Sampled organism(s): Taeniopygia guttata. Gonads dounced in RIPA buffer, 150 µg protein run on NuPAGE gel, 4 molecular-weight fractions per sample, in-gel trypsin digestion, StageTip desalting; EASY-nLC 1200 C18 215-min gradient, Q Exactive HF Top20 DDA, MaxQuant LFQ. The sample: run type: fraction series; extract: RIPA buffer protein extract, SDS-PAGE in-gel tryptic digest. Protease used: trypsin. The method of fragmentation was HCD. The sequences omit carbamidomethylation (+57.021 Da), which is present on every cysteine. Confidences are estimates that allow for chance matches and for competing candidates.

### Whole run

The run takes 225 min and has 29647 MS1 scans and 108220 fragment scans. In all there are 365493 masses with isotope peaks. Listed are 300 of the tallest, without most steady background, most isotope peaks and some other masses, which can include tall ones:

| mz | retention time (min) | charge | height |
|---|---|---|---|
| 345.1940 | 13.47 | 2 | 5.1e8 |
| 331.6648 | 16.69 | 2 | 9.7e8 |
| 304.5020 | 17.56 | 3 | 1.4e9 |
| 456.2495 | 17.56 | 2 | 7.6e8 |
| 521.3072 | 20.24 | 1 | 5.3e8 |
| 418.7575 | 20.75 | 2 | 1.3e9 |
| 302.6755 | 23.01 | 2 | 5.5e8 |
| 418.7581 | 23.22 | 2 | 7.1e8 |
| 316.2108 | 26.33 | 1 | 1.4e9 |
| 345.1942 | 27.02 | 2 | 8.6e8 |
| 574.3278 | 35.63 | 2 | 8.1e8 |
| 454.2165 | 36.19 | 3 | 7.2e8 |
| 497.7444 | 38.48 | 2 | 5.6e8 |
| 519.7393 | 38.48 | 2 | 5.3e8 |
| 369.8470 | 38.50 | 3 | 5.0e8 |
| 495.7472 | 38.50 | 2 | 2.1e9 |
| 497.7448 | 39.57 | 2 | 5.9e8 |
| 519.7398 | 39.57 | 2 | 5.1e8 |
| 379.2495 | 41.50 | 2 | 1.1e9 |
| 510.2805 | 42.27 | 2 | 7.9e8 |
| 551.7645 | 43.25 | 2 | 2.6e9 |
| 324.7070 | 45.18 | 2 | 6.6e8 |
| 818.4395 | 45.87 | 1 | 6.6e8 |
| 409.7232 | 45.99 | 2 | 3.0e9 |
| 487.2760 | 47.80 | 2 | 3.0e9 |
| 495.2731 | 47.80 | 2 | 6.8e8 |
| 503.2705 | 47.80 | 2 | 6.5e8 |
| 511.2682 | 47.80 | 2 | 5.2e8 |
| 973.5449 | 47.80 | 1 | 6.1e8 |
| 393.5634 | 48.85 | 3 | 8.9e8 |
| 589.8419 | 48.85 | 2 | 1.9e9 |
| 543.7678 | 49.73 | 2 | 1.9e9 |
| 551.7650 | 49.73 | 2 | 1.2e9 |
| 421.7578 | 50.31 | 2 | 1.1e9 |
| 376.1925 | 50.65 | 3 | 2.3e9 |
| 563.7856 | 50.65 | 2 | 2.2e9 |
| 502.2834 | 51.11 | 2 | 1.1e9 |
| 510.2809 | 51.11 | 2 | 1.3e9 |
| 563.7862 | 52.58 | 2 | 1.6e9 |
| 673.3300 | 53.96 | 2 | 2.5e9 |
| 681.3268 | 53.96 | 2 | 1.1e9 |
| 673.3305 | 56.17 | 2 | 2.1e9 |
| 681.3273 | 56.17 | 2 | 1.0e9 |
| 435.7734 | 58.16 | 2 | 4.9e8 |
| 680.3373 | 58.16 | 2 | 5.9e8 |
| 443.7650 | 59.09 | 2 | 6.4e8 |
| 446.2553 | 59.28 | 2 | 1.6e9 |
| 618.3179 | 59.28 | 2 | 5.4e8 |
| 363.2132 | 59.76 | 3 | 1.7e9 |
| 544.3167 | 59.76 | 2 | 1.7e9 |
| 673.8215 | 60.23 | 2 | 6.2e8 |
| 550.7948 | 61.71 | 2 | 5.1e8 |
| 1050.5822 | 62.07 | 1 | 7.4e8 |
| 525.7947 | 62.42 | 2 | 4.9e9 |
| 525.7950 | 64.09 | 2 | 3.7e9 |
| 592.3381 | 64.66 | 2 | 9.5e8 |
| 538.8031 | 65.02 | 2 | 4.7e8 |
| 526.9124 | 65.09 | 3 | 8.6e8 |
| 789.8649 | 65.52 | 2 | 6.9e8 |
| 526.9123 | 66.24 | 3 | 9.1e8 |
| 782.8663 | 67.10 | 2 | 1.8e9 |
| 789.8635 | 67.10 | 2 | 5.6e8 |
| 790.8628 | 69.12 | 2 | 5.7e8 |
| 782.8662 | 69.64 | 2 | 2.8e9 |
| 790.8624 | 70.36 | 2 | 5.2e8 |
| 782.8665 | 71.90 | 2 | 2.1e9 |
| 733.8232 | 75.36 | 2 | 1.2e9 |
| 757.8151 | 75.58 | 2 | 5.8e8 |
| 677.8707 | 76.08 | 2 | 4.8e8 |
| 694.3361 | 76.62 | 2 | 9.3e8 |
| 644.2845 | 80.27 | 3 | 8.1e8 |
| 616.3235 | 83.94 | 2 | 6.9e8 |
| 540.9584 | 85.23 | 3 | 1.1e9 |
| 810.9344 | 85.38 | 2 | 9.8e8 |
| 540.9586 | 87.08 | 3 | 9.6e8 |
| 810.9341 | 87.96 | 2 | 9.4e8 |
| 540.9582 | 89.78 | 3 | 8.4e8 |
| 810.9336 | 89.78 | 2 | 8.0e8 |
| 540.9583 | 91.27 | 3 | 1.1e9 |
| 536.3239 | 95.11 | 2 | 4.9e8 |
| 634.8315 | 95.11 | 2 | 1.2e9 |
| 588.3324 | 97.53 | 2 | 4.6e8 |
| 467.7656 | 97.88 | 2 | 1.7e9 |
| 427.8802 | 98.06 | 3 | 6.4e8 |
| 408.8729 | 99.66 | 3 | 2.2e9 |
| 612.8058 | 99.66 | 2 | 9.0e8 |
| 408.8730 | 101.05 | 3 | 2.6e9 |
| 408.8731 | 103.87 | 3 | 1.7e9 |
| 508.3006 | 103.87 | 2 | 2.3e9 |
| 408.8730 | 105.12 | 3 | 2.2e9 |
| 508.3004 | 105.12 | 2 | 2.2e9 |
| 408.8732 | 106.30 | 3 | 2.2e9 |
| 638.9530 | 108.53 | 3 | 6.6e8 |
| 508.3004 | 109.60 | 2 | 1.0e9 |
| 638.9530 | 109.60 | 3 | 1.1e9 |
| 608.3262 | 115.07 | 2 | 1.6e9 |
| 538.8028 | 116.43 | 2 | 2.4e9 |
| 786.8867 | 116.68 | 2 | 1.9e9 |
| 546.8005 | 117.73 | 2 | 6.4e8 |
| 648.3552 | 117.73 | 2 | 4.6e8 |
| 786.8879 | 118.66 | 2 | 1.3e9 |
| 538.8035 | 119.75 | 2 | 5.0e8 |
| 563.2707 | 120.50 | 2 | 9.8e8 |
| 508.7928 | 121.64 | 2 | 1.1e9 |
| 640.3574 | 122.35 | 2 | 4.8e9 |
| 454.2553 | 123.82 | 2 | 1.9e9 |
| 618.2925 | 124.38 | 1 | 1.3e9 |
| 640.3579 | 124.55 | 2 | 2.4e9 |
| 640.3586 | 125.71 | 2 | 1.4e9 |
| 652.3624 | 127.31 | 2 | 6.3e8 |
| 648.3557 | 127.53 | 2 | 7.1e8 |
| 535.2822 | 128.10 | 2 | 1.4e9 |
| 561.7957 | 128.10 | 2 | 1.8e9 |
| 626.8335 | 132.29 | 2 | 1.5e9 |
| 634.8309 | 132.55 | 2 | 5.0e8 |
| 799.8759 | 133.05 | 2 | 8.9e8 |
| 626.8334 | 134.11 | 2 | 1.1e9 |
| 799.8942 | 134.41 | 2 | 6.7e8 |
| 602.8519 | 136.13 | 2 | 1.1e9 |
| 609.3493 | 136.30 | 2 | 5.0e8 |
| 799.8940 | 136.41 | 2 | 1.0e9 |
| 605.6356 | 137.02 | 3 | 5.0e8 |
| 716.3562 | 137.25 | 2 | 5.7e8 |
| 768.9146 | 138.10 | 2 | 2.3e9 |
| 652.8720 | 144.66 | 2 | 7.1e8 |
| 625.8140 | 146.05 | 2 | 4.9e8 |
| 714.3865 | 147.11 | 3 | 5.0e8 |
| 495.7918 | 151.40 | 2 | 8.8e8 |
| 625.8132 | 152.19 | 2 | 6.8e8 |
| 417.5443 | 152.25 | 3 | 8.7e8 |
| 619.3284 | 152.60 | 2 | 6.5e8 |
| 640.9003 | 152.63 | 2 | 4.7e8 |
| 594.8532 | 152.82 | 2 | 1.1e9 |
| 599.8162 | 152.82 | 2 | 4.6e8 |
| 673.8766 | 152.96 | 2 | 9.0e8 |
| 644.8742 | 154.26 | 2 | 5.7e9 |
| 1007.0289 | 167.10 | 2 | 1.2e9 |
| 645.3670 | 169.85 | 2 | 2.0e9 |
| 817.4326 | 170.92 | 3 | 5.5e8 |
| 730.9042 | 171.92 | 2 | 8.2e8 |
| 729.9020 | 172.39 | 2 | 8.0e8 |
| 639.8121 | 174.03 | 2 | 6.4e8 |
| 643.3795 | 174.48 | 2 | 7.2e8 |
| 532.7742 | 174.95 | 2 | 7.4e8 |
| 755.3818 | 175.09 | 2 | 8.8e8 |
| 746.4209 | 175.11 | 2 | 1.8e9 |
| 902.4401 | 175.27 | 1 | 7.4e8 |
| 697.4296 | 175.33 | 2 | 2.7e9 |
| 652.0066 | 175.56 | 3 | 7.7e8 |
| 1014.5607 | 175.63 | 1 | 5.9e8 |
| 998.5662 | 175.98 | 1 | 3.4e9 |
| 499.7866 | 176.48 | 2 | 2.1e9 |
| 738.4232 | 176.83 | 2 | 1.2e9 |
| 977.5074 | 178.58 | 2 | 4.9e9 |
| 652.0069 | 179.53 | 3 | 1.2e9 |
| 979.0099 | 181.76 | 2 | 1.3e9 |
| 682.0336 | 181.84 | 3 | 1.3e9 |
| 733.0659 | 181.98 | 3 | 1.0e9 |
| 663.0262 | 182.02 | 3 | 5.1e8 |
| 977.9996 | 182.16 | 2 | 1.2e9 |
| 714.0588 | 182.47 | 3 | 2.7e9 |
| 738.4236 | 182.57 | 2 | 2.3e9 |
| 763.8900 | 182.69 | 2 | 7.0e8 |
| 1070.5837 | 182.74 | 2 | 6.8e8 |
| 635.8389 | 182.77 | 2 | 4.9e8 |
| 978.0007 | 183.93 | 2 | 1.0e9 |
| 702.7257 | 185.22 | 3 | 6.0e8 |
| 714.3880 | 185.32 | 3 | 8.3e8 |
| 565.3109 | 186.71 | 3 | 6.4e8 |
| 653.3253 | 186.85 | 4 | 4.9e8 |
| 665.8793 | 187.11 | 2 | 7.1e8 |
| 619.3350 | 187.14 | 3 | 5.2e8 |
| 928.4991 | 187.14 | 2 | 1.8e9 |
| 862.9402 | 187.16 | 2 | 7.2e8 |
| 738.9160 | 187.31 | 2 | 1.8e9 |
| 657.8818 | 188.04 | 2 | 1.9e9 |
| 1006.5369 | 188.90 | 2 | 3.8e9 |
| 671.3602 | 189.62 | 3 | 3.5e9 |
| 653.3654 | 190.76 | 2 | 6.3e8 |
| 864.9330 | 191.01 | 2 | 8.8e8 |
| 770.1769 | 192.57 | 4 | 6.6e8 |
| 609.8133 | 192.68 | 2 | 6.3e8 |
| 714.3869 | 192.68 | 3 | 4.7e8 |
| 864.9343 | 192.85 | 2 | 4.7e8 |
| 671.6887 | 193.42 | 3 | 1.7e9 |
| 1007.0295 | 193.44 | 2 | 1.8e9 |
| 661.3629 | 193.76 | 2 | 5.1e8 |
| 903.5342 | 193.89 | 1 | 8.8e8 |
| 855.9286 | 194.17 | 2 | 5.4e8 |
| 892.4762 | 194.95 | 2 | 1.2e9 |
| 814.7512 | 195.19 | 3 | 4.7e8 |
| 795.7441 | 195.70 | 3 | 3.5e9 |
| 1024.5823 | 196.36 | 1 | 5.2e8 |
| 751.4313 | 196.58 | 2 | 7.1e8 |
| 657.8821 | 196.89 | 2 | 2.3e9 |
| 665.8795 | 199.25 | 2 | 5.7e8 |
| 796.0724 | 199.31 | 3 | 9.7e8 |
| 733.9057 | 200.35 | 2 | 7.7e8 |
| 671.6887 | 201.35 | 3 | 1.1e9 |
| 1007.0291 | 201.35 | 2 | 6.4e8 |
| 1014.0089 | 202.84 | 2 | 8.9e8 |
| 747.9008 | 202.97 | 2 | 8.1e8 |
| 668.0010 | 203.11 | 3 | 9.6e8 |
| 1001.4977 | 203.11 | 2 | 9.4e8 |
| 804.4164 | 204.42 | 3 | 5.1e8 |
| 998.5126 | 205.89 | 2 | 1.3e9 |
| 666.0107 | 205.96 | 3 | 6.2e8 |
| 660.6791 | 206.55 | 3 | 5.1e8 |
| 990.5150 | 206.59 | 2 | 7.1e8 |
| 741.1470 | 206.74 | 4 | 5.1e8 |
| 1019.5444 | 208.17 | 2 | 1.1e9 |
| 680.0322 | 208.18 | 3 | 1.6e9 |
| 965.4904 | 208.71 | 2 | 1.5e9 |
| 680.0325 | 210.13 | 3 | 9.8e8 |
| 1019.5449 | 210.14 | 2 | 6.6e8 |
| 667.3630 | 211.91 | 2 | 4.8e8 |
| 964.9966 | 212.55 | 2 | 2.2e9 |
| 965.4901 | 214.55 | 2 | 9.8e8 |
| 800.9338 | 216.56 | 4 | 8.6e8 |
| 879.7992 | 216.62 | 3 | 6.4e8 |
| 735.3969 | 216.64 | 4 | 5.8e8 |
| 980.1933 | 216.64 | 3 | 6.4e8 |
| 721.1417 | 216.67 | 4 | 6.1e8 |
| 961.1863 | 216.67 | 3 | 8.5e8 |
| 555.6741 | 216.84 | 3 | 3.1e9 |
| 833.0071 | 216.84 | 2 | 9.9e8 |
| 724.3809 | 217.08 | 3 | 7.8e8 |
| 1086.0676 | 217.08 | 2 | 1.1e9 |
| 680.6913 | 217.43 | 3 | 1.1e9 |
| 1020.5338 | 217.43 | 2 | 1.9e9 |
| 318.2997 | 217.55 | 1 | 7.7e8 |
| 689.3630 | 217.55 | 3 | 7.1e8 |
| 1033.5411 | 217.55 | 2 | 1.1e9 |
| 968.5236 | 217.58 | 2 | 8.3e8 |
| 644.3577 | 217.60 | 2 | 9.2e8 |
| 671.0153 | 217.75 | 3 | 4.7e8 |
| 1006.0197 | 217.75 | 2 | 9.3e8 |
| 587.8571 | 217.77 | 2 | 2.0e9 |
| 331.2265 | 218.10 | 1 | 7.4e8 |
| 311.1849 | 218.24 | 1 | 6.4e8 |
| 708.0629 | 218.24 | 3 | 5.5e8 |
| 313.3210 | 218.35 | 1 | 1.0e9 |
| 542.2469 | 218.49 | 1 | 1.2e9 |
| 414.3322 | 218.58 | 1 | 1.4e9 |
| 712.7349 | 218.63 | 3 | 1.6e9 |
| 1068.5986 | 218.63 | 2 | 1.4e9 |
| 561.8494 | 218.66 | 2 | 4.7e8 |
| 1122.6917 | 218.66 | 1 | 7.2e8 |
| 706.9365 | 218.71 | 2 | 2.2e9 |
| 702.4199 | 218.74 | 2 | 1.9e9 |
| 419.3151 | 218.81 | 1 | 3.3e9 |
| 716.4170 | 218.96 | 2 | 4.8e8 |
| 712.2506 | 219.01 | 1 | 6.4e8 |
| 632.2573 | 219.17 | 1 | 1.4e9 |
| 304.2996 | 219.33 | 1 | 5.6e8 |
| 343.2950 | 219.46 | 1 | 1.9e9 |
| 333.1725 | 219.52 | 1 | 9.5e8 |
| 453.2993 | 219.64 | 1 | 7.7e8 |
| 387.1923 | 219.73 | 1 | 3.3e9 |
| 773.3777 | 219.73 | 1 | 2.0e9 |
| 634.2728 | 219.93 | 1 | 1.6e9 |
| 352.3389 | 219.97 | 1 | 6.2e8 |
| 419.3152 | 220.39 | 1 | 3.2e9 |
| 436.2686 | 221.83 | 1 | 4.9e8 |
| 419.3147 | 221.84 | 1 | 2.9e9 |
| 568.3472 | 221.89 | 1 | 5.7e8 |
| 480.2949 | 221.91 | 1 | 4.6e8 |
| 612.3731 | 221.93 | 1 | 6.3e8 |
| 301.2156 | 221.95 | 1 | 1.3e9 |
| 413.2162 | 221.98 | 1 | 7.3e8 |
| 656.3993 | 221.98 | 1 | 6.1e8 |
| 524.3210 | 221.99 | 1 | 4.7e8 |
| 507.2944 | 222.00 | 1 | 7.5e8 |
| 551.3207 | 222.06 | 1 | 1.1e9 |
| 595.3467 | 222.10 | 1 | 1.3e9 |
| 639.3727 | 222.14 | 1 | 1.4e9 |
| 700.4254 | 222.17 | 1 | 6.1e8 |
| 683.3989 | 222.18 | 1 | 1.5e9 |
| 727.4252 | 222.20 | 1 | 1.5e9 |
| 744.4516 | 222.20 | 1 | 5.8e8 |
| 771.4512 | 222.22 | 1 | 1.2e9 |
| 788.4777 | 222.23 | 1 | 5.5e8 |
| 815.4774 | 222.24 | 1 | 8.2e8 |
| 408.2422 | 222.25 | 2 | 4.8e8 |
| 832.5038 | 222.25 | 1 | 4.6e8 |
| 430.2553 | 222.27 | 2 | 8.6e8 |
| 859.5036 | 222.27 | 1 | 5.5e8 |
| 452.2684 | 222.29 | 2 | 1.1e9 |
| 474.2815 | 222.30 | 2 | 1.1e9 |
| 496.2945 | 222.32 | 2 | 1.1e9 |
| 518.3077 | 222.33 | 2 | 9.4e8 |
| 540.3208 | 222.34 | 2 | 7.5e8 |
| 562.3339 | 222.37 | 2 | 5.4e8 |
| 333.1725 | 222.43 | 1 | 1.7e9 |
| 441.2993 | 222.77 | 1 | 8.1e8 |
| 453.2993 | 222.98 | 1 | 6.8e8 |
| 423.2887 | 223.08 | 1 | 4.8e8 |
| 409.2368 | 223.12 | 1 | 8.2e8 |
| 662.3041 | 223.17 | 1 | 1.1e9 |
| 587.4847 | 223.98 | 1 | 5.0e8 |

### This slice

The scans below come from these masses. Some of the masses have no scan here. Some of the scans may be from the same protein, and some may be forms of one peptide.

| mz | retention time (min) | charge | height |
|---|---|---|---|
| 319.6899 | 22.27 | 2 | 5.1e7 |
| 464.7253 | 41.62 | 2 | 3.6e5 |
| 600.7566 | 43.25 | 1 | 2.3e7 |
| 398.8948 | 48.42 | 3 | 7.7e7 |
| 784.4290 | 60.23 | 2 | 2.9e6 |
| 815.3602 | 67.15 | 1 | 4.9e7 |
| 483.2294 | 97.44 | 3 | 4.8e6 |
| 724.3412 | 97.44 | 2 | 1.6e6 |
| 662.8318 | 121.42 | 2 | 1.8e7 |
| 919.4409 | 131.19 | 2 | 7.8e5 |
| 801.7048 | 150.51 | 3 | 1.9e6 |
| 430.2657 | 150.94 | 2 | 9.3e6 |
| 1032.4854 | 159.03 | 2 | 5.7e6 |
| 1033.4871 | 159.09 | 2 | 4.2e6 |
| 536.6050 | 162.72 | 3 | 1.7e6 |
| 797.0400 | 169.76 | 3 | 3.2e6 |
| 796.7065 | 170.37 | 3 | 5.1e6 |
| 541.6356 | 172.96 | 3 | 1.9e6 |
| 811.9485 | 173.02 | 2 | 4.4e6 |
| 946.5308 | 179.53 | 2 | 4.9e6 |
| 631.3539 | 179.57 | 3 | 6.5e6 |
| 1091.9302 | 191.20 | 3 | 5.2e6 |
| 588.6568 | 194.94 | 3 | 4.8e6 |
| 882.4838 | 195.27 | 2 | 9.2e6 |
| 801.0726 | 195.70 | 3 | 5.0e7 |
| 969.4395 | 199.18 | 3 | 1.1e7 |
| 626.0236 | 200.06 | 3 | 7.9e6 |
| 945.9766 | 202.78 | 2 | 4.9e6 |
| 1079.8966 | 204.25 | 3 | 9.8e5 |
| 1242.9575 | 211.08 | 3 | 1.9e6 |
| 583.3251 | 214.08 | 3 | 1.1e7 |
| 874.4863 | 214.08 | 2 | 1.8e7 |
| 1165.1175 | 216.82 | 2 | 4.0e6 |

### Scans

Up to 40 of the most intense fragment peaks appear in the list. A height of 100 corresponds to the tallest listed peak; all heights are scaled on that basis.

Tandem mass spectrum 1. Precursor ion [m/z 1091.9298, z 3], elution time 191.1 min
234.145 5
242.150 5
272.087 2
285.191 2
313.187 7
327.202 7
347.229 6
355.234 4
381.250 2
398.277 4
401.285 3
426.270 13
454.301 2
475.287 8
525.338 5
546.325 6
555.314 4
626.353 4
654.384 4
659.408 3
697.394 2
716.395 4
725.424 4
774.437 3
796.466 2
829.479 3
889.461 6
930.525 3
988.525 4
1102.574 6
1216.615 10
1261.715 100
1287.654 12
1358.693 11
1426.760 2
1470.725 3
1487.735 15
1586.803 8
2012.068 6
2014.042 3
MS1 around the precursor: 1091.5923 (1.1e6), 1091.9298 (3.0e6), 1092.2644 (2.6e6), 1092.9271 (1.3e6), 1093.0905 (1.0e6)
Top hit: unidentified

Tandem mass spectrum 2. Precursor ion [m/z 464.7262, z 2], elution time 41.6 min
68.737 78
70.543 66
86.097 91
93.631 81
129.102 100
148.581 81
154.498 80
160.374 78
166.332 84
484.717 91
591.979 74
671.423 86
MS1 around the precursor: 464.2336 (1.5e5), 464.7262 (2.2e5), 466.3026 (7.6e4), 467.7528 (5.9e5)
Top hit: KVM[Oxidation]EDYK (25%); anything else (75%)
Ion assignments:
mz,ion
129.102,y1-H2O+

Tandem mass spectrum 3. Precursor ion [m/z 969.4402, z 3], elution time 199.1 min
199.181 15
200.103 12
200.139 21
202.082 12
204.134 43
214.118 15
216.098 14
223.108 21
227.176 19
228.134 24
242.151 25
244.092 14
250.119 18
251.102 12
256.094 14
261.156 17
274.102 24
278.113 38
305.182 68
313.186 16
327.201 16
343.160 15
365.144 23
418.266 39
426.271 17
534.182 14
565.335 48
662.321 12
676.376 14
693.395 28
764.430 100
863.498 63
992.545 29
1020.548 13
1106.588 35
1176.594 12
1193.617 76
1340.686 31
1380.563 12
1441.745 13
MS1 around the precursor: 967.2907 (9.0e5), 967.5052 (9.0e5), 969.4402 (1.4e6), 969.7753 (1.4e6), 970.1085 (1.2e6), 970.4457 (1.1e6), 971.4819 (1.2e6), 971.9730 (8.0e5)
Top hit: GESYNLFEHNCNTFSNEVAQFLTGK (99%)
Ion assignments:
mz,ion
204.134,y2+
305.182,y3+
418.266,y4+
565.335,y5+
693.395,y6+
764.430,y7+
863.498,y8+
992.545,y9+
1106.588,y10+
1193.617,y11+
1340.686,y12+
1441.745,y13+
274.102,b3+
1176.594,y11-NH3+
256.094,b3-H2O+
534.182,b5-NH3+
200.103,AQ internal
200.139,NL-CO internal
202.082,SN internal
216.098,NT internal
223.108,SY-CO internal
228.134,NL internal
244.092,NE internal
250.119,YN-CO internal
251.102,SY internal
278.113,YN internal
343.160,NEV internal
365.144,SYN internal

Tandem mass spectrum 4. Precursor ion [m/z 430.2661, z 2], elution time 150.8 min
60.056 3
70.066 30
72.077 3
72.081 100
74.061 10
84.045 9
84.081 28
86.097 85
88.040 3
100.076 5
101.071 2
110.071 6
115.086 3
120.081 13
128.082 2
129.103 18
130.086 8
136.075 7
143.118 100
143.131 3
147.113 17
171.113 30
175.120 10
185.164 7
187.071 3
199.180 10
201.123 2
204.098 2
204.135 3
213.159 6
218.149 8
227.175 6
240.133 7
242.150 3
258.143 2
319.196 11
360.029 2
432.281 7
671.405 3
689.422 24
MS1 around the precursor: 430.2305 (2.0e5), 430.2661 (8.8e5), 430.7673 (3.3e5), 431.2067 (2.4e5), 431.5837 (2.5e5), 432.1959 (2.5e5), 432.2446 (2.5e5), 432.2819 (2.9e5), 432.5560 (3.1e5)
Top hit: no reliable match

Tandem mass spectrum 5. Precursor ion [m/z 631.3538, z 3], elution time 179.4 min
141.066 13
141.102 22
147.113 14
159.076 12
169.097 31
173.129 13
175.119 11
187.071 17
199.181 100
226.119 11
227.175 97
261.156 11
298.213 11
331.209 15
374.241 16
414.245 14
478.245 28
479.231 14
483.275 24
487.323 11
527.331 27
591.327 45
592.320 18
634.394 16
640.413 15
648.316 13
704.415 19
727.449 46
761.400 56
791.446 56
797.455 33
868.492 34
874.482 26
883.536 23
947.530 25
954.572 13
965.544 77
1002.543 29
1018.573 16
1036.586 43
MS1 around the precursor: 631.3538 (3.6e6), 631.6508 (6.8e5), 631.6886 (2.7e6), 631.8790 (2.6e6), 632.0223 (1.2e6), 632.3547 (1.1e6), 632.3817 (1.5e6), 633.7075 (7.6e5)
Top hit: KFM[Oxidation]PAGLIAGVSLLM[Oxidation]VGR (99%)
Ion assignments:
mz,ion
175.119,y1+
331.209,y3+
478.245,y4+
591.327,y5+
704.415,y6+
791.446,y7+
947.530,y9+
1018.573,y10+
648.316,b6+
761.400,b7+
874.482,b8+
1002.543,b10+
414.245,y4-CH4SO+
527.331,y5-CH4SO+
640.413,y6-CH4SO+
727.449,y7-CH4SO+
883.536,y9-CH4SO+
954.572,y10-CH4SO+
226.119,PAG internal
Likely co-fragmented peptide: LLAPAYFILGGK/2 at m/z 631.88, with y1+ 147.113, b2+ 227.175, y3+ 261.156, b3+ 298.213, y4+ 374.241, y5+ 487.323, y6+ 634.394, y7+ 797.455, y8+ 868.492, y9+ 965.544, y10+ 1036.586

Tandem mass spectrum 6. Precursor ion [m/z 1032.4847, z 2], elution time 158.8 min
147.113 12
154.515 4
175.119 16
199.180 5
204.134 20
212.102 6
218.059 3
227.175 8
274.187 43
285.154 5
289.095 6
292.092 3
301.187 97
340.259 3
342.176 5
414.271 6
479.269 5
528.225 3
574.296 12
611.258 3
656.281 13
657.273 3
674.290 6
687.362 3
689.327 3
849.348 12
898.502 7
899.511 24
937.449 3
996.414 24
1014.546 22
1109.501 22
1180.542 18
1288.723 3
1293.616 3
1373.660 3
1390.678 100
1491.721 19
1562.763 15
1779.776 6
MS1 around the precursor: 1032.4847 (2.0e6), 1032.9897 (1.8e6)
Top hit: VGQGCATPLALFCDQGDVR (99%)
Ion assignments:
mz,ion
175.119,y1+
274.187,y2+
574.296,y5+
689.327,y6+
849.348,y7+
996.414,y8+
1109.501,y9+
1180.542,y10+
1293.616,y11+
1390.678,y12+
1491.721,y13+
1562.763,y14+
285.154,b3+
342.176,b4+
674.290,b7+
1373.660,y12-NH3+
656.281,b7-H2O+
657.273,b7-NH3+
937.449,b10-H2O+
218.059,GC internal
289.095,GCA internal

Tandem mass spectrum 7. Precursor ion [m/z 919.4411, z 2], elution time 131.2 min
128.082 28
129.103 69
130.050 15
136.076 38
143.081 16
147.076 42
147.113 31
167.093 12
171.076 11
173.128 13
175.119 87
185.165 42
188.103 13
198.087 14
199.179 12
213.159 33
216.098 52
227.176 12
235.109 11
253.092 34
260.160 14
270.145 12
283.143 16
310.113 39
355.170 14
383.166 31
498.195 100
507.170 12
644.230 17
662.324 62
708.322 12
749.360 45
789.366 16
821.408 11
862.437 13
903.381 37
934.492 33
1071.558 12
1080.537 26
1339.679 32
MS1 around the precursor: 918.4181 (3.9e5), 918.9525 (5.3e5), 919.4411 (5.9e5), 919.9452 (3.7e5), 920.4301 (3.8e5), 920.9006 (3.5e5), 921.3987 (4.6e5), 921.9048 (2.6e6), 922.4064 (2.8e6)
Top hit: STGHDPIIIHFDEDIQ isolated at M+1 (99%)
Ion assignments:
mz,ion
147.076,y1+
260.160,y2+
903.381,y7+
1339.679,y11+
383.166,b4+
498.195,b5+
708.322,b7+
821.408,b8+
934.492,b9+
1071.558,b10+
789.366,b14++
130.050,y1-NH3+
171.076,b2-H2O+
355.170,a4+
310.113,GHD internal
507.170,FDED internal

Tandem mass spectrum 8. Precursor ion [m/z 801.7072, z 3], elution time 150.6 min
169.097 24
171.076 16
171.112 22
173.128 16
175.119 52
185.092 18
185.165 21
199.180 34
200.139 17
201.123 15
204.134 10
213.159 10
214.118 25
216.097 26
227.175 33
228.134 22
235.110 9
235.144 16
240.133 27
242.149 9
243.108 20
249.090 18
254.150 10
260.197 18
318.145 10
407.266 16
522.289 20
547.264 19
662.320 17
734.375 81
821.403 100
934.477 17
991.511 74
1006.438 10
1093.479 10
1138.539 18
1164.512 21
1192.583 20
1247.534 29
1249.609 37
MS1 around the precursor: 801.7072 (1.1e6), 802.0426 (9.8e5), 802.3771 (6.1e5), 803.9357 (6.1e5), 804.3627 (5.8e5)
Top hit: VYFHPM[Oxidation]TNSATM[Oxidation]GLSPDDFLK (99%)
Ion assignments:
mz,ion
260.197,y2+
407.266,y3+
204.134,y3++
522.289,y4+
734.375,y6+
821.403,y7+
934.477,y8+
991.511,y9+
1138.539,y10+
547.264,b4+
1006.438,b8+
1093.479,b9+
1164.512,b10+
1247.534,b11-H2O+
235.144,a2+
171.112,GL internal
173.128,LS-CO internal
185.092,SP internal
201.123,LS internal
216.097,TN internal
249.090,M[Oxidation]T internal
318.145,M[Oxidation]GL internal

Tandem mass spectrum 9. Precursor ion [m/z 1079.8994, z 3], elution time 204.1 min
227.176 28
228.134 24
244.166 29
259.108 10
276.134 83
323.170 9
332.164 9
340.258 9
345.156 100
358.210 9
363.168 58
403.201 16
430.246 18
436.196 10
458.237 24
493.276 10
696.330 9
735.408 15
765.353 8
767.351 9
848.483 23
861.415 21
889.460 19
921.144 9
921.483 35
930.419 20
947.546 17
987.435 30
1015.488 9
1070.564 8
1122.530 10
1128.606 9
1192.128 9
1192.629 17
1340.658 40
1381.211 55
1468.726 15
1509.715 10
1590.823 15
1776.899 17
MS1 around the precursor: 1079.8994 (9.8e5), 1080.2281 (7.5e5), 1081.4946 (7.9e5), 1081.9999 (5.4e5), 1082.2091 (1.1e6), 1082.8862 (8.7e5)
Top hit: FQSLPPQAVEIIVCSVKPIDNEVEWNPK isolated at M+1 (90%)
Ion assignments:
mz,ion
244.166,y2+
358.210,y3+
1015.488,y8+
1340.658,y11+
1070.564,y18++
1381.211,y24++
276.134,b2+
363.168,b3+
259.108,b2-NH3+
345.156,b3-H2O+
458.237,b4-H2O+
1192.629,b11-H2O+
227.176,II internal
323.170,PPQ internal
493.276,PPQAV internal

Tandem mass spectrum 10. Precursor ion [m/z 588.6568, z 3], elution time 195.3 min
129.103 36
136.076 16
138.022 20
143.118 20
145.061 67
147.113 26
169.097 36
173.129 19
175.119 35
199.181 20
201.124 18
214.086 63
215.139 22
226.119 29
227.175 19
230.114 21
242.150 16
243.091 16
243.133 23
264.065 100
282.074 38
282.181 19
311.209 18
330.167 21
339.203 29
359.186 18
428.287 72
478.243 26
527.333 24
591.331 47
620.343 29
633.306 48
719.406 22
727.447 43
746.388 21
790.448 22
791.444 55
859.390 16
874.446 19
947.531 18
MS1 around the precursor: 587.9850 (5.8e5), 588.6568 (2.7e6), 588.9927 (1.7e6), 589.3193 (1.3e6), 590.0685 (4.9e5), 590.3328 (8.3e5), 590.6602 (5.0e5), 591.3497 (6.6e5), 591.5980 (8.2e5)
Compared with scan 5, this peptide measures about 128.09 Da lighter. Recurring here: scan 5's y1+, y4+, y5+, y7+ and y9+. Shifted by that mass: that scan's b7+ to 633.306 (b6+ here), b8+ to 746.388 (b7+ here), b10+ to 874.446 (b9+ here).
Top hit: FM[Oxidation]PAGLIAGVSLLM[Oxidation]VGR (99%)
Ion assignments:
mz,ion
175.119,y1+
478.243,y4+
591.331,y5+
791.444,y7+
947.531,y9+
633.306,b6+
746.388,b7+
874.446,b9+
527.333,y5-CH4SO+
727.447,y7-CH4SO+
226.119,PAG internal
242.150,AGL internal
339.203,PAGL internal
Likely co-fragmented peptide: LEEMINELAVAMTAVK/3 at m/z 587.97, with y1+ 147.113, b2+ 243.133, y6+ 620.343, y7+ 719.406, y8+ 790.448, b7+ 859.390

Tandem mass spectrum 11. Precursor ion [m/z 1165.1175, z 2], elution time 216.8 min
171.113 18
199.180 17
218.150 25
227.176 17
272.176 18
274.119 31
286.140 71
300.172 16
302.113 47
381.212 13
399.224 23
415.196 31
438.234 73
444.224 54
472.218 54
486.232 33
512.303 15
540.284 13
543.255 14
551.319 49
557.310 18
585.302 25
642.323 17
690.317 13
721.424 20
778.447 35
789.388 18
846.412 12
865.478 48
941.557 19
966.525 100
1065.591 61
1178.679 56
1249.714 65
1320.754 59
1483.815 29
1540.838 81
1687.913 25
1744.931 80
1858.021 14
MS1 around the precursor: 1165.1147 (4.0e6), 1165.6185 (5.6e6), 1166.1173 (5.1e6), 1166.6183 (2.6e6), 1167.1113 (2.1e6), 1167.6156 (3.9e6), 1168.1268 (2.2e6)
Top hit: AVDWLGFGYAALVTSGGIIGYAK (99%)
Ion assignments:
mz,ion
218.150,y2+
381.212,y3+
438.234,y4+
551.319,y5+
721.424,y7+
778.447,y8+
865.478,y9+
966.525,y10+
1065.591,y11+
1178.679,y12+
1249.714,y13+
1320.754,y14+
1483.815,y15+
1540.838,y16+
1687.913,y17+
1744.931,y18+
1858.021,y19+
171.113,b2+
286.140,b3+
472.218,b4+
585.302,b5+
642.323,b6+
789.388,b7+
846.412,b8+
444.224,a4+
557.310,a5+
199.180,II-CO internal
227.176,II internal
272.176,WL-CO internal
274.119,DW-CO internal
300.172,WL internal
302.113,DW internal
415.196,DWL internal

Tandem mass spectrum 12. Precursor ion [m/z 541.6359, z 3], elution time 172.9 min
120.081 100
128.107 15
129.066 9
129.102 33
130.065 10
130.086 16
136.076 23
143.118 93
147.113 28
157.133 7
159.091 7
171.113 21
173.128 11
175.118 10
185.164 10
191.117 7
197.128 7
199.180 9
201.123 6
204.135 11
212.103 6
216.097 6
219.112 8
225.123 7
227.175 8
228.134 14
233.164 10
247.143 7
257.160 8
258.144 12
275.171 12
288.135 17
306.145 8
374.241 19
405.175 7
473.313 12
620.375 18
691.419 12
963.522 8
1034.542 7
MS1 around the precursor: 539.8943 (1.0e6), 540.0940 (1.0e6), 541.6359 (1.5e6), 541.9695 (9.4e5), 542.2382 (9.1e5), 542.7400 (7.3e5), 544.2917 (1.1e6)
Top hit: GIGTFLAGSGAAFVVQK (99%)
Ion assignments:
mz,ion
147.113,y1+
275.171,y2+
374.241,y3+
473.313,y4+
620.375,y5+
691.419,y6+
963.522,y10+
171.113,b2+
228.134,b3+
129.102,y1-H2O+
130.086,y1-NH3+
257.160,y2-H2O+
258.144,y2-NH3+
143.118,a2+
129.066,AG internal
191.117,AF-CO internal
216.097,AGS internal
219.112,AF internal
247.143,FV internal
288.135,GTF-H2O internal
306.145,GTF internal
120.081,immonium F

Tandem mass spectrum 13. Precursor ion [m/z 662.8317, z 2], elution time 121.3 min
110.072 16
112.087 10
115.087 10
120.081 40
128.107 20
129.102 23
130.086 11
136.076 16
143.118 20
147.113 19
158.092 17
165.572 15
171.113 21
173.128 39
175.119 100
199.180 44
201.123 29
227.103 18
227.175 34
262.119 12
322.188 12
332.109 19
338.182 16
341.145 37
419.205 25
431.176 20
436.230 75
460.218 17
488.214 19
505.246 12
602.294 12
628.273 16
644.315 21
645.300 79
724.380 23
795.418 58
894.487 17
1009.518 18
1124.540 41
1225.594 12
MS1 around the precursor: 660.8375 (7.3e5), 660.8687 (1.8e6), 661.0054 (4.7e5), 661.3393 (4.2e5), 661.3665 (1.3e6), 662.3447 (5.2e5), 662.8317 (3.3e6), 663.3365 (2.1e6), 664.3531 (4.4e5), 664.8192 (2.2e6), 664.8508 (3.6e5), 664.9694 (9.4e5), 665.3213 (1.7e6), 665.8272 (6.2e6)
Top hit: VTDDVACLLYR (99%)
Ion assignments:
mz,ion
175.119,y1+
338.182,y2+
724.380,y5+
795.418,y6+
894.487,y7+
1009.518,y8+
1124.540,y9+
1225.594,y10+
201.123,b2+
431.176,b4+
158.092,y1-NH3+
173.128,a2+
332.109,TDD internal
112.087,immonium R-NH3
136.076,immonium Y

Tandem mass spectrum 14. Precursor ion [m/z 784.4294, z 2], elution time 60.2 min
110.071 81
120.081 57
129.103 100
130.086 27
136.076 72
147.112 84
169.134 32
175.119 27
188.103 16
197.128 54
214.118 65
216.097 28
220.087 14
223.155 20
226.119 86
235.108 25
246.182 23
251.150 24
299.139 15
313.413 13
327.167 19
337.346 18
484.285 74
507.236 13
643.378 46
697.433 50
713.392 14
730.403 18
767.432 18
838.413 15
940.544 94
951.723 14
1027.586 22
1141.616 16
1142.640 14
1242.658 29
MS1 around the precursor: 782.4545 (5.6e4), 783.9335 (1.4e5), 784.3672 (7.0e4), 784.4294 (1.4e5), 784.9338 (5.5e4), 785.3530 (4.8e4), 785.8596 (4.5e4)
Top hit: VPQTNSPISPSAAAVK isolated at M+1 (99%)
Ion assignments:
mz,ion
147.112,y1+
246.182,y2+
643.378,y7+
730.403,y8+
940.544,y10+
1027.586,y11+
1141.616,y12+
1242.658,y13+
197.128,b2+
129.103,y1-H2O+
130.086,y1-NH3+
713.392,y8-NH3+
169.134,a2+
214.118,AAA internal
327.167,PQT internal

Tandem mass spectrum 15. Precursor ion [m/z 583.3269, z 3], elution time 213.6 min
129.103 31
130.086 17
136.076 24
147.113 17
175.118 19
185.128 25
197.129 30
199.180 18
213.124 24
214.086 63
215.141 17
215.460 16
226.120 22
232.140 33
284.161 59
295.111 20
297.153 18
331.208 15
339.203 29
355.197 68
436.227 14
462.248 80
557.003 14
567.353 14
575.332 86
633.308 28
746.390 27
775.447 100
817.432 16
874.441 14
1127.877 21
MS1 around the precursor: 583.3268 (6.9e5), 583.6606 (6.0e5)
Against scan 10, the neutral mass is about 15.99 Da lighter. The peaks in common include that scan's b6+, b7+, b9+ and y1+. Shifted by that mass: scan 10's y4+ to 462.248, y5+ to 575.332, y7+ to 775.447.
Top hit: FM[Oxidation]PAGLIAGVSLLMVGR (99%)
Ion assignments:
mz,ion
175.118,y1+
232.140,y2+
331.208,y3+
462.248,y4+
575.332,y5+
775.447,y7+
295.111,b2+
633.308,b6+
746.390,b7+
817.432,b8+
874.441,b9+
185.128,IA internal
226.120,PAG internal
339.203,PAGL internal

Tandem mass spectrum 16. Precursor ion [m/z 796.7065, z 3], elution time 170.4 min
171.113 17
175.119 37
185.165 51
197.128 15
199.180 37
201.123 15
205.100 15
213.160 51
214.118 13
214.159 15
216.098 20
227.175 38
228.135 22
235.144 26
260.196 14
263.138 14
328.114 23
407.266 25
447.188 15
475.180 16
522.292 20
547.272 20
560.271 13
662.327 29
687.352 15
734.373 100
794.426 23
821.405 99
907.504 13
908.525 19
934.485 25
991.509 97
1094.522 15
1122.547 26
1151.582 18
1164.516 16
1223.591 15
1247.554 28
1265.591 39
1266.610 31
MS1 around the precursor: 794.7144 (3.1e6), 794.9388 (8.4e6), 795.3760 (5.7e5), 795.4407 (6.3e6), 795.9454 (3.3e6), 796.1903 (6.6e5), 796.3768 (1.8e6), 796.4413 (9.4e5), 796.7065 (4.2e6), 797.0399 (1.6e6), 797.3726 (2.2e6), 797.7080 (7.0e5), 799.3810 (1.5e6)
Top hit: VYFHPM[Oxidation]TNSATMGLSPDDFLK isolated at M+1 (95%)
Ion assignments:
mz,ion
260.196,y2+
407.266,y3+
522.292,y4+
734.373,y6+
821.405,y7+
934.485,y8+
991.509,y9+
1122.547,y10+
1223.591,y11+
263.138,b2+
547.272,b4+
1164.516,b10+
1247.554,b11-H2O+
235.144,a2+
171.113,GL internal
201.123,LS internal
216.098,TN internal
328.114,PDD internal
475.180,PDDF internal

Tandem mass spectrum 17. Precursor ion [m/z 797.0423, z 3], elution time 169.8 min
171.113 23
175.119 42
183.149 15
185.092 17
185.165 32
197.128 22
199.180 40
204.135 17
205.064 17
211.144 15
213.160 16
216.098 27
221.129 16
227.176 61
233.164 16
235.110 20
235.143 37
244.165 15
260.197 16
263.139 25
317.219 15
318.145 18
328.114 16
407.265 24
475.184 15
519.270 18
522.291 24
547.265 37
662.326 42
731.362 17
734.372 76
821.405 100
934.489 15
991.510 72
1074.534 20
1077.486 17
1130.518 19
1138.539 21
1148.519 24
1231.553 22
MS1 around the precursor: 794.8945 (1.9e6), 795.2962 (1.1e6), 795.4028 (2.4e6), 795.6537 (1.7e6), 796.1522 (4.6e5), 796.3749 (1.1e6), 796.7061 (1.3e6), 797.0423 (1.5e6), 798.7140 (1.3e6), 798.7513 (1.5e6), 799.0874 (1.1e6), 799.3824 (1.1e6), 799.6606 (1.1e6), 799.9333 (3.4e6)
Top hit: VYFHPMTNSATM[Oxidation]GLSPDDFLK isolated at M+2 (99%)
Ion assignments:
mz,ion
260.197,y2+
407.265,y3+
204.135,y3++
522.291,y4+
734.372,y6+
821.405,y7+
934.489,y8+
991.510,y9+
1138.539,y10+
263.139,b2+
547.265,b4+
1077.486,b9+
1148.519,b10+
1130.518,b10-H2O+
1231.553,b11-H2O+
235.143,a2+
519.270,a4+
171.113,GL internal
185.092,SP internal
205.064,M[Oxidation]G internal
216.098,TN internal
318.145,M[Oxidation]GL internal
328.114,PDD internal
475.184,PDDF internal

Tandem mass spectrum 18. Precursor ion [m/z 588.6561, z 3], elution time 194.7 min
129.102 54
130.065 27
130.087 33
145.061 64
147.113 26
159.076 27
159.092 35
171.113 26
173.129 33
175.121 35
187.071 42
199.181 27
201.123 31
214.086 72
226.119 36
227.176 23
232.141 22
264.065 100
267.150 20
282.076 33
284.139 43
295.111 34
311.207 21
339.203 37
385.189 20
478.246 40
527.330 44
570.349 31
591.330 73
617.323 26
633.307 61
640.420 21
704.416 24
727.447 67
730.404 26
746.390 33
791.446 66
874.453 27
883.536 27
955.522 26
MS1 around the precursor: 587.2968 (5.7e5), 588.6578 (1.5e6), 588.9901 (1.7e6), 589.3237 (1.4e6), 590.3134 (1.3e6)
Same precursor as scan 10. Shared peaks include that scan's b6+, b7+, b9+, y1+, y4+, y5+ and y7+.
Top hit: FM[Oxidation]PAGLIAGVSLLM[Oxidation]VGR (99%)
Ion assignments:
mz,ion
175.121,y1+
232.141,y2+
478.246,y4+
591.330,y5+
704.416,y6+
791.446,y7+
295.111,b2+
633.307,b6+
746.390,b7+
874.453,b9+
527.330,y5-CH4SO+
640.420,y6-CH4SO+
727.447,y7-CH4SO+
883.536,y9-CH4SO+
226.119,PAG internal
339.203,PAGL internal

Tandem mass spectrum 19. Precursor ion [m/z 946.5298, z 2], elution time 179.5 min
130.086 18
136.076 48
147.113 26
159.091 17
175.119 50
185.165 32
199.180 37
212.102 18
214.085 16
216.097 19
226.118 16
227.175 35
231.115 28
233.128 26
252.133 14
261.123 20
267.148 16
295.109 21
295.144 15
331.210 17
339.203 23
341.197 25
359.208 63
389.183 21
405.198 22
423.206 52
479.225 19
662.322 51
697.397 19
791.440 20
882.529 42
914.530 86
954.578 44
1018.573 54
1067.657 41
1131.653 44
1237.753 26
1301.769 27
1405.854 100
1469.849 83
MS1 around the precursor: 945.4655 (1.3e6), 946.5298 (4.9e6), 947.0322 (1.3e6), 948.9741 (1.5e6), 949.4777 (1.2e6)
The same neutral mass as scan 5, in a different charge state and at about the same time. Shared peaks include that scan's y1+, y3+, y7+ and y10+.
Top hit: KFM[Oxidation]PAGLIAGVSLLM[Oxidation]VGR (90%)
Ion assignments:
mz,ion
175.119,y1+
331.210,y3+
791.440,y7+
1018.573,y10+
1131.653,y11+
1301.769,y13+
1469.849,y15+
423.206,b3+
954.578,y10-CH4SO+
1067.657,y11-CH4SO+
1405.854,y15-CH4SO+
359.208,b3-CH4SO+
405.198,b3-H2O+
914.530,parent-CH4SO++
226.118,PAG internal
339.203,PAGL internal

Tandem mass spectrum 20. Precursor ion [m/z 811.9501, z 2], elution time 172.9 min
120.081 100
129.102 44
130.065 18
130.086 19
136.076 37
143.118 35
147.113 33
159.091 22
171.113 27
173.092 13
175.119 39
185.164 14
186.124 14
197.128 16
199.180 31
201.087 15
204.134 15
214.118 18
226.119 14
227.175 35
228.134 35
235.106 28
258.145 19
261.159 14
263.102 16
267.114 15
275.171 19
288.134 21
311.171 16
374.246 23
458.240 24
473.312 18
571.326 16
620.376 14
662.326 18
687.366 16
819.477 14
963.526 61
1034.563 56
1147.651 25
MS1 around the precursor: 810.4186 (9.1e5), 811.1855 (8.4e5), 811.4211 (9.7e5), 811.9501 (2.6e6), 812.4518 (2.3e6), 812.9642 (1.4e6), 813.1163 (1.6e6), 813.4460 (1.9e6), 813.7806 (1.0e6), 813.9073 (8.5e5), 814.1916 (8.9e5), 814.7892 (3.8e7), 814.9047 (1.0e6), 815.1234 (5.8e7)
The same neutral mass as scan 12, at another charge and at about the same time. Recurring here: that scan's b2+, b3+, y1+, y2+, y4+, y5+ and y10+.
Top hit: GIGTFLAGSGAAFVVQK (99%)
Ion assignments:
mz,ion
147.113,y1+
275.171,y2+
473.312,y4+
620.376,y5+
819.477,y8+
963.526,y10+
1034.563,y11+
1147.651,y12+
171.113,b2+
228.134,b3+
129.102,y1-H2O+
130.086,y1-NH3+
258.145,y2-NH3+
311.171,b4-H2O+
458.240,b5-H2O+
571.326,b6-H2O+
143.118,a2+
261.159,FL internal
120.081,immonium F

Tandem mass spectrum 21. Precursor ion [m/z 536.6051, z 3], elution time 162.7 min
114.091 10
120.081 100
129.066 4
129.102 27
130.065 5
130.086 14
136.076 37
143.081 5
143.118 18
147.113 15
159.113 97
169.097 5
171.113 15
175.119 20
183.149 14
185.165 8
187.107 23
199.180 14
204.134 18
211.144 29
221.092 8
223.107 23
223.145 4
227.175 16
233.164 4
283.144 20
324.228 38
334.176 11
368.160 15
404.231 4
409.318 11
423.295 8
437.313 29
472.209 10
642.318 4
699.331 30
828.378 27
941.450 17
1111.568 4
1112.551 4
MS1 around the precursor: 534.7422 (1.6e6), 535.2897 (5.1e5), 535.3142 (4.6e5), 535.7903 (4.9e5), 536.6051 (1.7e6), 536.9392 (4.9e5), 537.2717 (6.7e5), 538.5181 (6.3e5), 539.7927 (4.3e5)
Top hit: SVFYGLLEGAVCHR (99%)
Ion assignments:
mz,ion
175.119,y1+
472.209,y3+
642.318,y5+
699.331,y6+
828.378,y7+
1111.568,y10+
187.107,b2+
334.176,b3+
169.097,b2-H2O+
159.113,a2+
129.066,GA internal
143.118,GL-CO internal
171.113,GL internal
199.180,LL-CO internal
221.092,YG internal
227.175,LL internal
368.160,FYG internal
120.081,immonium F
136.076,immonium Y

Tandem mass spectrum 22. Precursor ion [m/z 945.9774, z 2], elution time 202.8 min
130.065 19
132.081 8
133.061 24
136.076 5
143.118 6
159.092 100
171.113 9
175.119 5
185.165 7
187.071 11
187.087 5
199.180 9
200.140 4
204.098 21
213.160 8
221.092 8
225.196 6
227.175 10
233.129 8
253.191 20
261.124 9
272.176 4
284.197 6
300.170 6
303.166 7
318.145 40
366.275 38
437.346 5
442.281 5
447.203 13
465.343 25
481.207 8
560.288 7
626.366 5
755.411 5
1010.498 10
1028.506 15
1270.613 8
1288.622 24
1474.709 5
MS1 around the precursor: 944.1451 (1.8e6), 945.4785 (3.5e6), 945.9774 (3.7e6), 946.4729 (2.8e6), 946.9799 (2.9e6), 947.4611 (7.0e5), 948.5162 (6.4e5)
Top hit: GLIDM[Oxidation]VKNQAMADALER (20%); GLIDMVKNQAM[Oxidation]ADALER (15%); anything else (65%)
Too few site-determining ions to place the modification firmly.
Ion assignments (first sequence):
mz,ion
175.119,y1+
171.113,b2+
284.197,b3+
1474.709,b14+
755.411,b7-H2O+
143.118,a2+

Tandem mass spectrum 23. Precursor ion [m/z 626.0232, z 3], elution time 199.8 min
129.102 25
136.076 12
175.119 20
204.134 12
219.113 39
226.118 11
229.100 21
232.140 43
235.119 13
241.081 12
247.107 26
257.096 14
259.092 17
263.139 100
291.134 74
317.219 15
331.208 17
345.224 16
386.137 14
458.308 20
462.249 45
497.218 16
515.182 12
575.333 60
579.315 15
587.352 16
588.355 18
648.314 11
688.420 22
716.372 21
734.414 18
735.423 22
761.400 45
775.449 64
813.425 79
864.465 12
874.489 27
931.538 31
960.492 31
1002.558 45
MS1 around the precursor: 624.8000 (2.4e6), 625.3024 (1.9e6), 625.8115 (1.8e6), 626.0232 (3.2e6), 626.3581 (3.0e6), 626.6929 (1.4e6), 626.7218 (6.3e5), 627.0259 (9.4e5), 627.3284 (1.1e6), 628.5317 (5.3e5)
Against scan 5, the neutral mass is about 15.99 Da lighter. Shared peaks include that scan's b6+, b7+, b8+, y1+ and y3+. Moved by the same mass: scan 5's y4+ to 462.249, y5+ to 575.333, y6+ to 688.420, y7+ to 775.449, y9+ to 931.538.
Top hit: KFM[Oxidation]PAGLIAGVSLLMVGR (99%)
Ion assignments:
mz,ion
175.119,y1+
232.140,y2+
331.208,y3+
462.249,y4+
575.333,y5+
688.420,y6+
775.449,y7+
931.538,y9+
648.314,b6+
761.400,b7+
874.489,b8+
226.118,PAG internal

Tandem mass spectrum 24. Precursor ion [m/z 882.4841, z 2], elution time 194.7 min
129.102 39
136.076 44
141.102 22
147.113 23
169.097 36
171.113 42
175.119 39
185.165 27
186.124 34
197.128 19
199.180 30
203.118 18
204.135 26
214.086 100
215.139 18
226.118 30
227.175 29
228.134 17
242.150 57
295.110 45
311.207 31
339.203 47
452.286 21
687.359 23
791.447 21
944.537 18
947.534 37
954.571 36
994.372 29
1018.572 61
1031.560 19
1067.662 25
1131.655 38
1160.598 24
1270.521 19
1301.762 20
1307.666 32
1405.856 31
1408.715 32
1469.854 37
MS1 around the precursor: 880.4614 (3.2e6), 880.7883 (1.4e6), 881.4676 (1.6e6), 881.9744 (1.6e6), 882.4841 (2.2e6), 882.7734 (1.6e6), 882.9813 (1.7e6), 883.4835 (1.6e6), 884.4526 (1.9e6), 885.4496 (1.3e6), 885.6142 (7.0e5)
Same neutral mass as scan 10, at another charge. The peaks in common include that scan's y1+, y7+ and y9+.
Top hit: FM[Oxidation]PAGLIAGVSLLM[Oxidation]VGR (90%)
Ion assignments:
mz,ion
175.119,y1+
791.447,y7+
947.534,y9+
1018.572,y10+
1131.655,y11+
1301.762,y13+
1469.854,y15+
295.110,b2+
954.571,y10-CH4SO+
1067.662,y11-CH4SO+
1405.856,y15-CH4SO+
226.118,PAG internal
228.134,AGV internal
242.150,AGL internal
339.203,PAGL internal
452.286,PAGLI internal

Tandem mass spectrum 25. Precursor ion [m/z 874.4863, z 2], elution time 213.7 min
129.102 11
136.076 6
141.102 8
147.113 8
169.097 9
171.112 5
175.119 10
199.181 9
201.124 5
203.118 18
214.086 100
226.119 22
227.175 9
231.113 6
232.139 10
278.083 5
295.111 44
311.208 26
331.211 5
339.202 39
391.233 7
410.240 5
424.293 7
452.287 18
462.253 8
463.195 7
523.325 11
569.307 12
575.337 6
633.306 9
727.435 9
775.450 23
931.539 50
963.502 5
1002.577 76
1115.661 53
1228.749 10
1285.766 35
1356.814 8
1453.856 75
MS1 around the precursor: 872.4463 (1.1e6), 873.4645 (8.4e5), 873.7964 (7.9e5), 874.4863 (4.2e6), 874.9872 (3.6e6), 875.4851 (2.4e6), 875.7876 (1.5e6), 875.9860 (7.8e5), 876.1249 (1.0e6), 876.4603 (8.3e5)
Same neutral mass as scan 15, in a different charge state and at about the same time. Shared peaks include scan 15's b2+, b6+, y1+, y2+, y3+, y4+, y5+ and y7+.
Top hit: FM[Oxidation]PAGLIAGVSLLMVGR (99%)
Ion assignments:
mz,ion
175.119,y1+
232.139,y2+
331.211,y3+
462.253,y4+
575.337,y5+
775.450,y7+
931.539,y9+
1002.577,y10+
1115.661,y11+
1228.749,y12+
1285.766,y13+
1356.814,y14+
1453.856,y15+
727.435,y15++
295.111,b2+
633.306,b6+
231.113,b2-CH4SO+
569.307,b6-CH4SO+
141.102,PA-CO internal
169.097,PA internal
171.112,GL internal
199.181,LI-CO internal
201.124,SL internal
226.119,PAG internal
227.175,LI internal
339.202,PAGL internal
452.287,PAGLI internal
523.325,PAGLIA internal

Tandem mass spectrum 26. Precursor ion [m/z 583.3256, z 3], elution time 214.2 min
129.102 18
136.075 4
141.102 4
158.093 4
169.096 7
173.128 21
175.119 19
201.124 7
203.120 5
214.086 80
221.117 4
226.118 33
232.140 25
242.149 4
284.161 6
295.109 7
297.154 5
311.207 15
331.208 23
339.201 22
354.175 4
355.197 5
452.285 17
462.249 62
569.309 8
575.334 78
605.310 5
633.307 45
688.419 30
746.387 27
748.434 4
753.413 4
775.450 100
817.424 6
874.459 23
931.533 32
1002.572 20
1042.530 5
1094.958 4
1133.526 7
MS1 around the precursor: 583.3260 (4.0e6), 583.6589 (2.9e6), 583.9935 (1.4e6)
Same neutral mass as scan 25, at another charge. Shared peaks include that scan's y1+, y2+, y3+, y4+, y5+, y7+, y9+ and y10+.
Top hit: FM[Oxidation]PAGLIAGVSLLMVGR (99%)
Ion assignments:
mz,ion
175.119,y1+
232.140,y2+
331.208,y3+
462.249,y4+
575.334,y5+
688.419,y6+
775.450,y7+
931.533,y9+
1002.572,y10+
295.109,b2+
633.307,b6+
746.387,b7+
817.424,b8+
874.459,b9+
158.093,y1-NH3+
569.309,b6-CH4SO+
1042.530,b11-H2O+
605.310,a6+
141.102,PA-CO internal
169.096,PA internal
173.128,SL-CO internal
201.124,SL internal
226.118,PAG internal
242.149,AGL internal
339.201,PAGL internal
452.285,PAGLI internal

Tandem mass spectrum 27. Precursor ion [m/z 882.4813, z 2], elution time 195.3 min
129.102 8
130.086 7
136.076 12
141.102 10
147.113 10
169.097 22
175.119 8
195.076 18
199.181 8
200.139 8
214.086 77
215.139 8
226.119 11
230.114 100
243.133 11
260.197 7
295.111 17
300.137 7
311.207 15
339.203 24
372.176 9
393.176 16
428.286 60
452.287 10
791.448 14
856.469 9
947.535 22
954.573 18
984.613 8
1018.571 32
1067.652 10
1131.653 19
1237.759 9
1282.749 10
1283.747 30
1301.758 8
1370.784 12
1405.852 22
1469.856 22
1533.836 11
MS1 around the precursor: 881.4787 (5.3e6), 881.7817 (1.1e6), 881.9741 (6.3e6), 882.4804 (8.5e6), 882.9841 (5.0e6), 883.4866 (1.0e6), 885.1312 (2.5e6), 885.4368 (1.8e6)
Same neutral mass as scan 10, at another charge and at about the same time. The peaks in common include scan 10's y1+, y7+ and y9+.
Top hit: FM[Oxidation]PAGLIAGVSLLM[Oxidation]VGR (90%)
Ion assignments:
mz,ion
175.119,y1+
791.448,y7+
947.535,y9+
1018.571,y10+
1131.653,y11+
1301.758,y13+
1469.856,y15+
295.111,b2+
954.573,y10-CH4SO+
1067.652,y11-CH4SO+
1237.759,y13-CH4SO+
1283.747,y13-H2O+
1405.852,y15-CH4SO+
226.119,PAG internal
339.203,PAGL internal
452.287,PAGLI internal

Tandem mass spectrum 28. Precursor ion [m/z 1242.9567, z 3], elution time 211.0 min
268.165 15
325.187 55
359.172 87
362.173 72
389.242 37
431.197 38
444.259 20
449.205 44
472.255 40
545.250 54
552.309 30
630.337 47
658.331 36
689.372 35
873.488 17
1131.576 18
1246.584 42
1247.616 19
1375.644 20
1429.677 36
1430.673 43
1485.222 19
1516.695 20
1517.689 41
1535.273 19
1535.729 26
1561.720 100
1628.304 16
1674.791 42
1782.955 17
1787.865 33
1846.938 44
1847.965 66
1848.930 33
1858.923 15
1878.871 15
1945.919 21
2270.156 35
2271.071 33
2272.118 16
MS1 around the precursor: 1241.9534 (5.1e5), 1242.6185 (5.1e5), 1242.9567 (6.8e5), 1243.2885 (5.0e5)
Top hit: IPNFWVTTFVNHPQVSALLGEEDEEALHYLTR isolated at M+1 (65%); IPNFWVTTFVN[Deamidated]HPQVSALLGEEDEEALHYLTR (10%); IPNFWVTTFVNHPQ[Deamidated]VSALLGEEDEEALHYLTR (10%); anything else (15%)
Ion assignments (first sequence):
mz,ion
552.309,y4+
689.372,y5+
873.488,y7+
1131.576,y9+
1246.584,y10+
1375.644,y11+
1561.720,y13+
1674.791,y14+
1787.865,y15+
1858.923,y16+
1945.919,y17+
2270.156,y20+
1485.222,y26++
325.187,b3+
472.255,b4+
658.331,b5+
444.259,a4+
630.337,a5+
359.172,PNF internal
545.250,PNFW internal

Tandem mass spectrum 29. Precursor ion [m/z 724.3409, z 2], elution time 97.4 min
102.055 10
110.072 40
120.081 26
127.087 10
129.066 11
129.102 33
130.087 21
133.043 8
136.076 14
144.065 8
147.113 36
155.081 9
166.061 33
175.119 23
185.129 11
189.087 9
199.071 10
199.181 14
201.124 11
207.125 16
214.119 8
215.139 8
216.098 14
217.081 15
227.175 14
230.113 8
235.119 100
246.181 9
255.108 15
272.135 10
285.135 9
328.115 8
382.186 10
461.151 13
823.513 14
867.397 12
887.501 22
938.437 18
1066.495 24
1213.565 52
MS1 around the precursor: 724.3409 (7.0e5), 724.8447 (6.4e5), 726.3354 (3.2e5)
Top hit: PHFQAWEEFTR (99%)
Ion assignments:
mz,ion
175.119,y1+
867.397,y6+
938.437,y7+
1066.495,y8+
1213.565,y9+
235.119,b2+
382.186,b3+
207.125,a2+
285.135,HF internal
102.055,immonium E
110.072,immonium H
120.081,immonium F

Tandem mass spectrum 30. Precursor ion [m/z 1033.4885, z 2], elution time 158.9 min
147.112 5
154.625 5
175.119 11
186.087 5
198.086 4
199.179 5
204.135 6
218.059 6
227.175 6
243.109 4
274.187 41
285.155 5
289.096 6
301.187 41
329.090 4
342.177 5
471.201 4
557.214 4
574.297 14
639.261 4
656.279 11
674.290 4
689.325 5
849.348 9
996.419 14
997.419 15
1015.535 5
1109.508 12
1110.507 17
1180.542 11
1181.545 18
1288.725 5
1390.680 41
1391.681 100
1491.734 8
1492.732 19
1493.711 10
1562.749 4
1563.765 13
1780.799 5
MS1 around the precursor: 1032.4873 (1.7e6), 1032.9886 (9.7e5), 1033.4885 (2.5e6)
Top hit: VGQGCATPLALFCDQGDVR isolated at M+2 (99%)
Ion assignments:
mz,ion
175.119,y1+
274.187,y2+
574.297,y5+
689.325,y6+
849.348,y7+
996.419,y8+
1109.508,y9+
1180.542,y10+
1390.680,y12+
1491.734,y13+
1562.749,y14+
285.155,b3+
342.177,b4+
674.290,b7+
656.279,b7-H2O+
243.109,GQG internal
289.096,GCA internal
997.419,y8+ 13C
1110.507,y9+ 13C
1181.545,y10+ 13C
1391.681,y12+ 13C
1492.732,y13+ 13C
1563.765,y14+ 13C

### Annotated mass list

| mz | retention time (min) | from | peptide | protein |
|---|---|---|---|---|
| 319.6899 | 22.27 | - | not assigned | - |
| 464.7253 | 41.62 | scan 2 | KVM[Oxidation]EDYK (only a guess) | VAPB, if the peptide is right |
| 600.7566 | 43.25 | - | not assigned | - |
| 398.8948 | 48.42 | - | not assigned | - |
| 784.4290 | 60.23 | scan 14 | VPQTNSPISPSAAAVK isolated at M+1 | VAPB |
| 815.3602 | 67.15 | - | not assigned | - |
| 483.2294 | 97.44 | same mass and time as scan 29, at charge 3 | PHFQAWEEFTR | SRP9 |
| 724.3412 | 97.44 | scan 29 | PHFQAWEEFTR | SRP9 |
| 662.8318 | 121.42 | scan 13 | VTDDVACLLYR | SRP9 |
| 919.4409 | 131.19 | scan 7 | STGHDPIIIHFDEDIQ isolated at M+1 | PrdX deacylase domain-containing protein 1 (H0Z9L0) |
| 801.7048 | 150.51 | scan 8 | VYFHPM[Oxidation]TNSATM[Oxidation]GLSPDDFLK | PrdX deacylase domain-containing protein 1 (H0Z9L0) |
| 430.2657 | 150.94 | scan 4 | not assigned | - |
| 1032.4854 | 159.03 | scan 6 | VGQGCATPLALFCDQGDVR | PrdX deacylase domain-containing protein 1 (H0Z9L0) |
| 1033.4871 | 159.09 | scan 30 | VGQGCATPLALFCDQGDVR isolated at M+2 | PrdX deacylase domain-containing protein 1 (H0Z9L0) |
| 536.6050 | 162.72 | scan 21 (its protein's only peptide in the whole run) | SVFYGLLEGAVCHR | TDRD12 (rests on one peptide) |
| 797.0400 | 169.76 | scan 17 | VYFHPMTNSATM[Oxidation]GLSPDDFLK isolated at M+2 | PrdX deacylase domain-containing protein 1 (H0Z9L0) |
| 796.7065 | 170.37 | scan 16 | VYFHPM[Oxidation]TNSATMGLSPDDFLK isolated at M+1 | PrdX deacylase domain-containing protein 1 (H0Z9L0) |
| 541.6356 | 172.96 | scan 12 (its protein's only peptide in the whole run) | GIGTFLAGSGAAFVVQK | TMEM141 (rests on one peptide) |
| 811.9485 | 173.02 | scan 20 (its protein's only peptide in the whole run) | GIGTFLAGSGAAFVVQK | TMEM141 (rests on one peptide) |
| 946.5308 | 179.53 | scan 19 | KFM[Oxidation]PAGLIAGVSLLM[Oxidation]VGR | Transmembrane protein 14C (B5FX49) |
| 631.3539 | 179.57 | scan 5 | KFM[Oxidation]PAGLIAGVSLLM[Oxidation]VGR | Transmembrane protein 14C (B5FX49) |
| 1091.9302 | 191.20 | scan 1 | not assigned | - |
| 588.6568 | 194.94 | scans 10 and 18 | FM[Oxidation]PAGLIAGVSLLM[Oxidation]VGR | Transmembrane protein 14C (B5FX49) |
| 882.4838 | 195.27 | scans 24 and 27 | FM[Oxidation]PAGLIAGVSLLM[Oxidation]VGR | Transmembrane protein 14C (B5FX49) |
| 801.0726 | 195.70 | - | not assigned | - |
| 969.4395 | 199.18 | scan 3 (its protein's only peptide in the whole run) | GESYNLFEHNCNTFSNEVAQFLTGK | DESI1 (rests on one peptide) |
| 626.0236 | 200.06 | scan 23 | KFM[Oxidation]PAGLIAGVSLLMVGR | Transmembrane protein 14C (B5FX49) |
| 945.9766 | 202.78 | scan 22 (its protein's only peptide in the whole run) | GLIDM[Oxidation]VKNQAMADALER (only a guess) | ABCA1, if the peptide is right (rests on one peptide) |
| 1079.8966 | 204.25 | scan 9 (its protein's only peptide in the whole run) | FQSLPPQAVEIIVCSVKPIDNEVEWNPK isolated at M+1 | TDRD12 (rests on one peptide) |
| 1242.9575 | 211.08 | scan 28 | IPNFWVTTFVNHPQVSALLGEEDEEALHYLTR isolated at M+1 (modification uncertain) | SET |
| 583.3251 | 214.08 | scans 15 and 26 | FM[Oxidation]PAGLIAGVSLLMVGR | Transmembrane protein 14C (B5FX49) |
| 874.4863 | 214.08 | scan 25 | FM[Oxidation]PAGLIAGVSLLMVGR | Transmembrane protein 14C (B5FX49) |
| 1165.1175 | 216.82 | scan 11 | AVDWLGFGYAALVTSGGIIGYAK | Transmembrane protein 14C (B5FX49) |

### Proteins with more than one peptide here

- Scans 5, 10, 11, 15, 18, 19, 23, 24, 25, 26 and 27: 3 peptides of Transmembrane protein 14C (LOC100189937, B5FX49). These scans cover residues 2-24 and 78-95 of its 107 residues.
- Scans 6, 7, 8, 16, 17 and 30: 3 peptides of PrdX deacylase domain-containing protein 1 (LOC100230549, H0Z9L0). These scans cover residues 100-118, 133-153 and 157-172 of its 172 residues.
- Scans 9 and 21: 2 peptides of RNA helicase (TDRD12, A0A674GP95). These scans cover residues 867-880 and 921-948 of its 1230 residues.
- Scans 13 and 29: 2 peptides of Signal recognition particle 9 kDa protein (SRP9, A0A674HCQ4). These scans cover residues 228-238 and 268-278 of its 312 residues.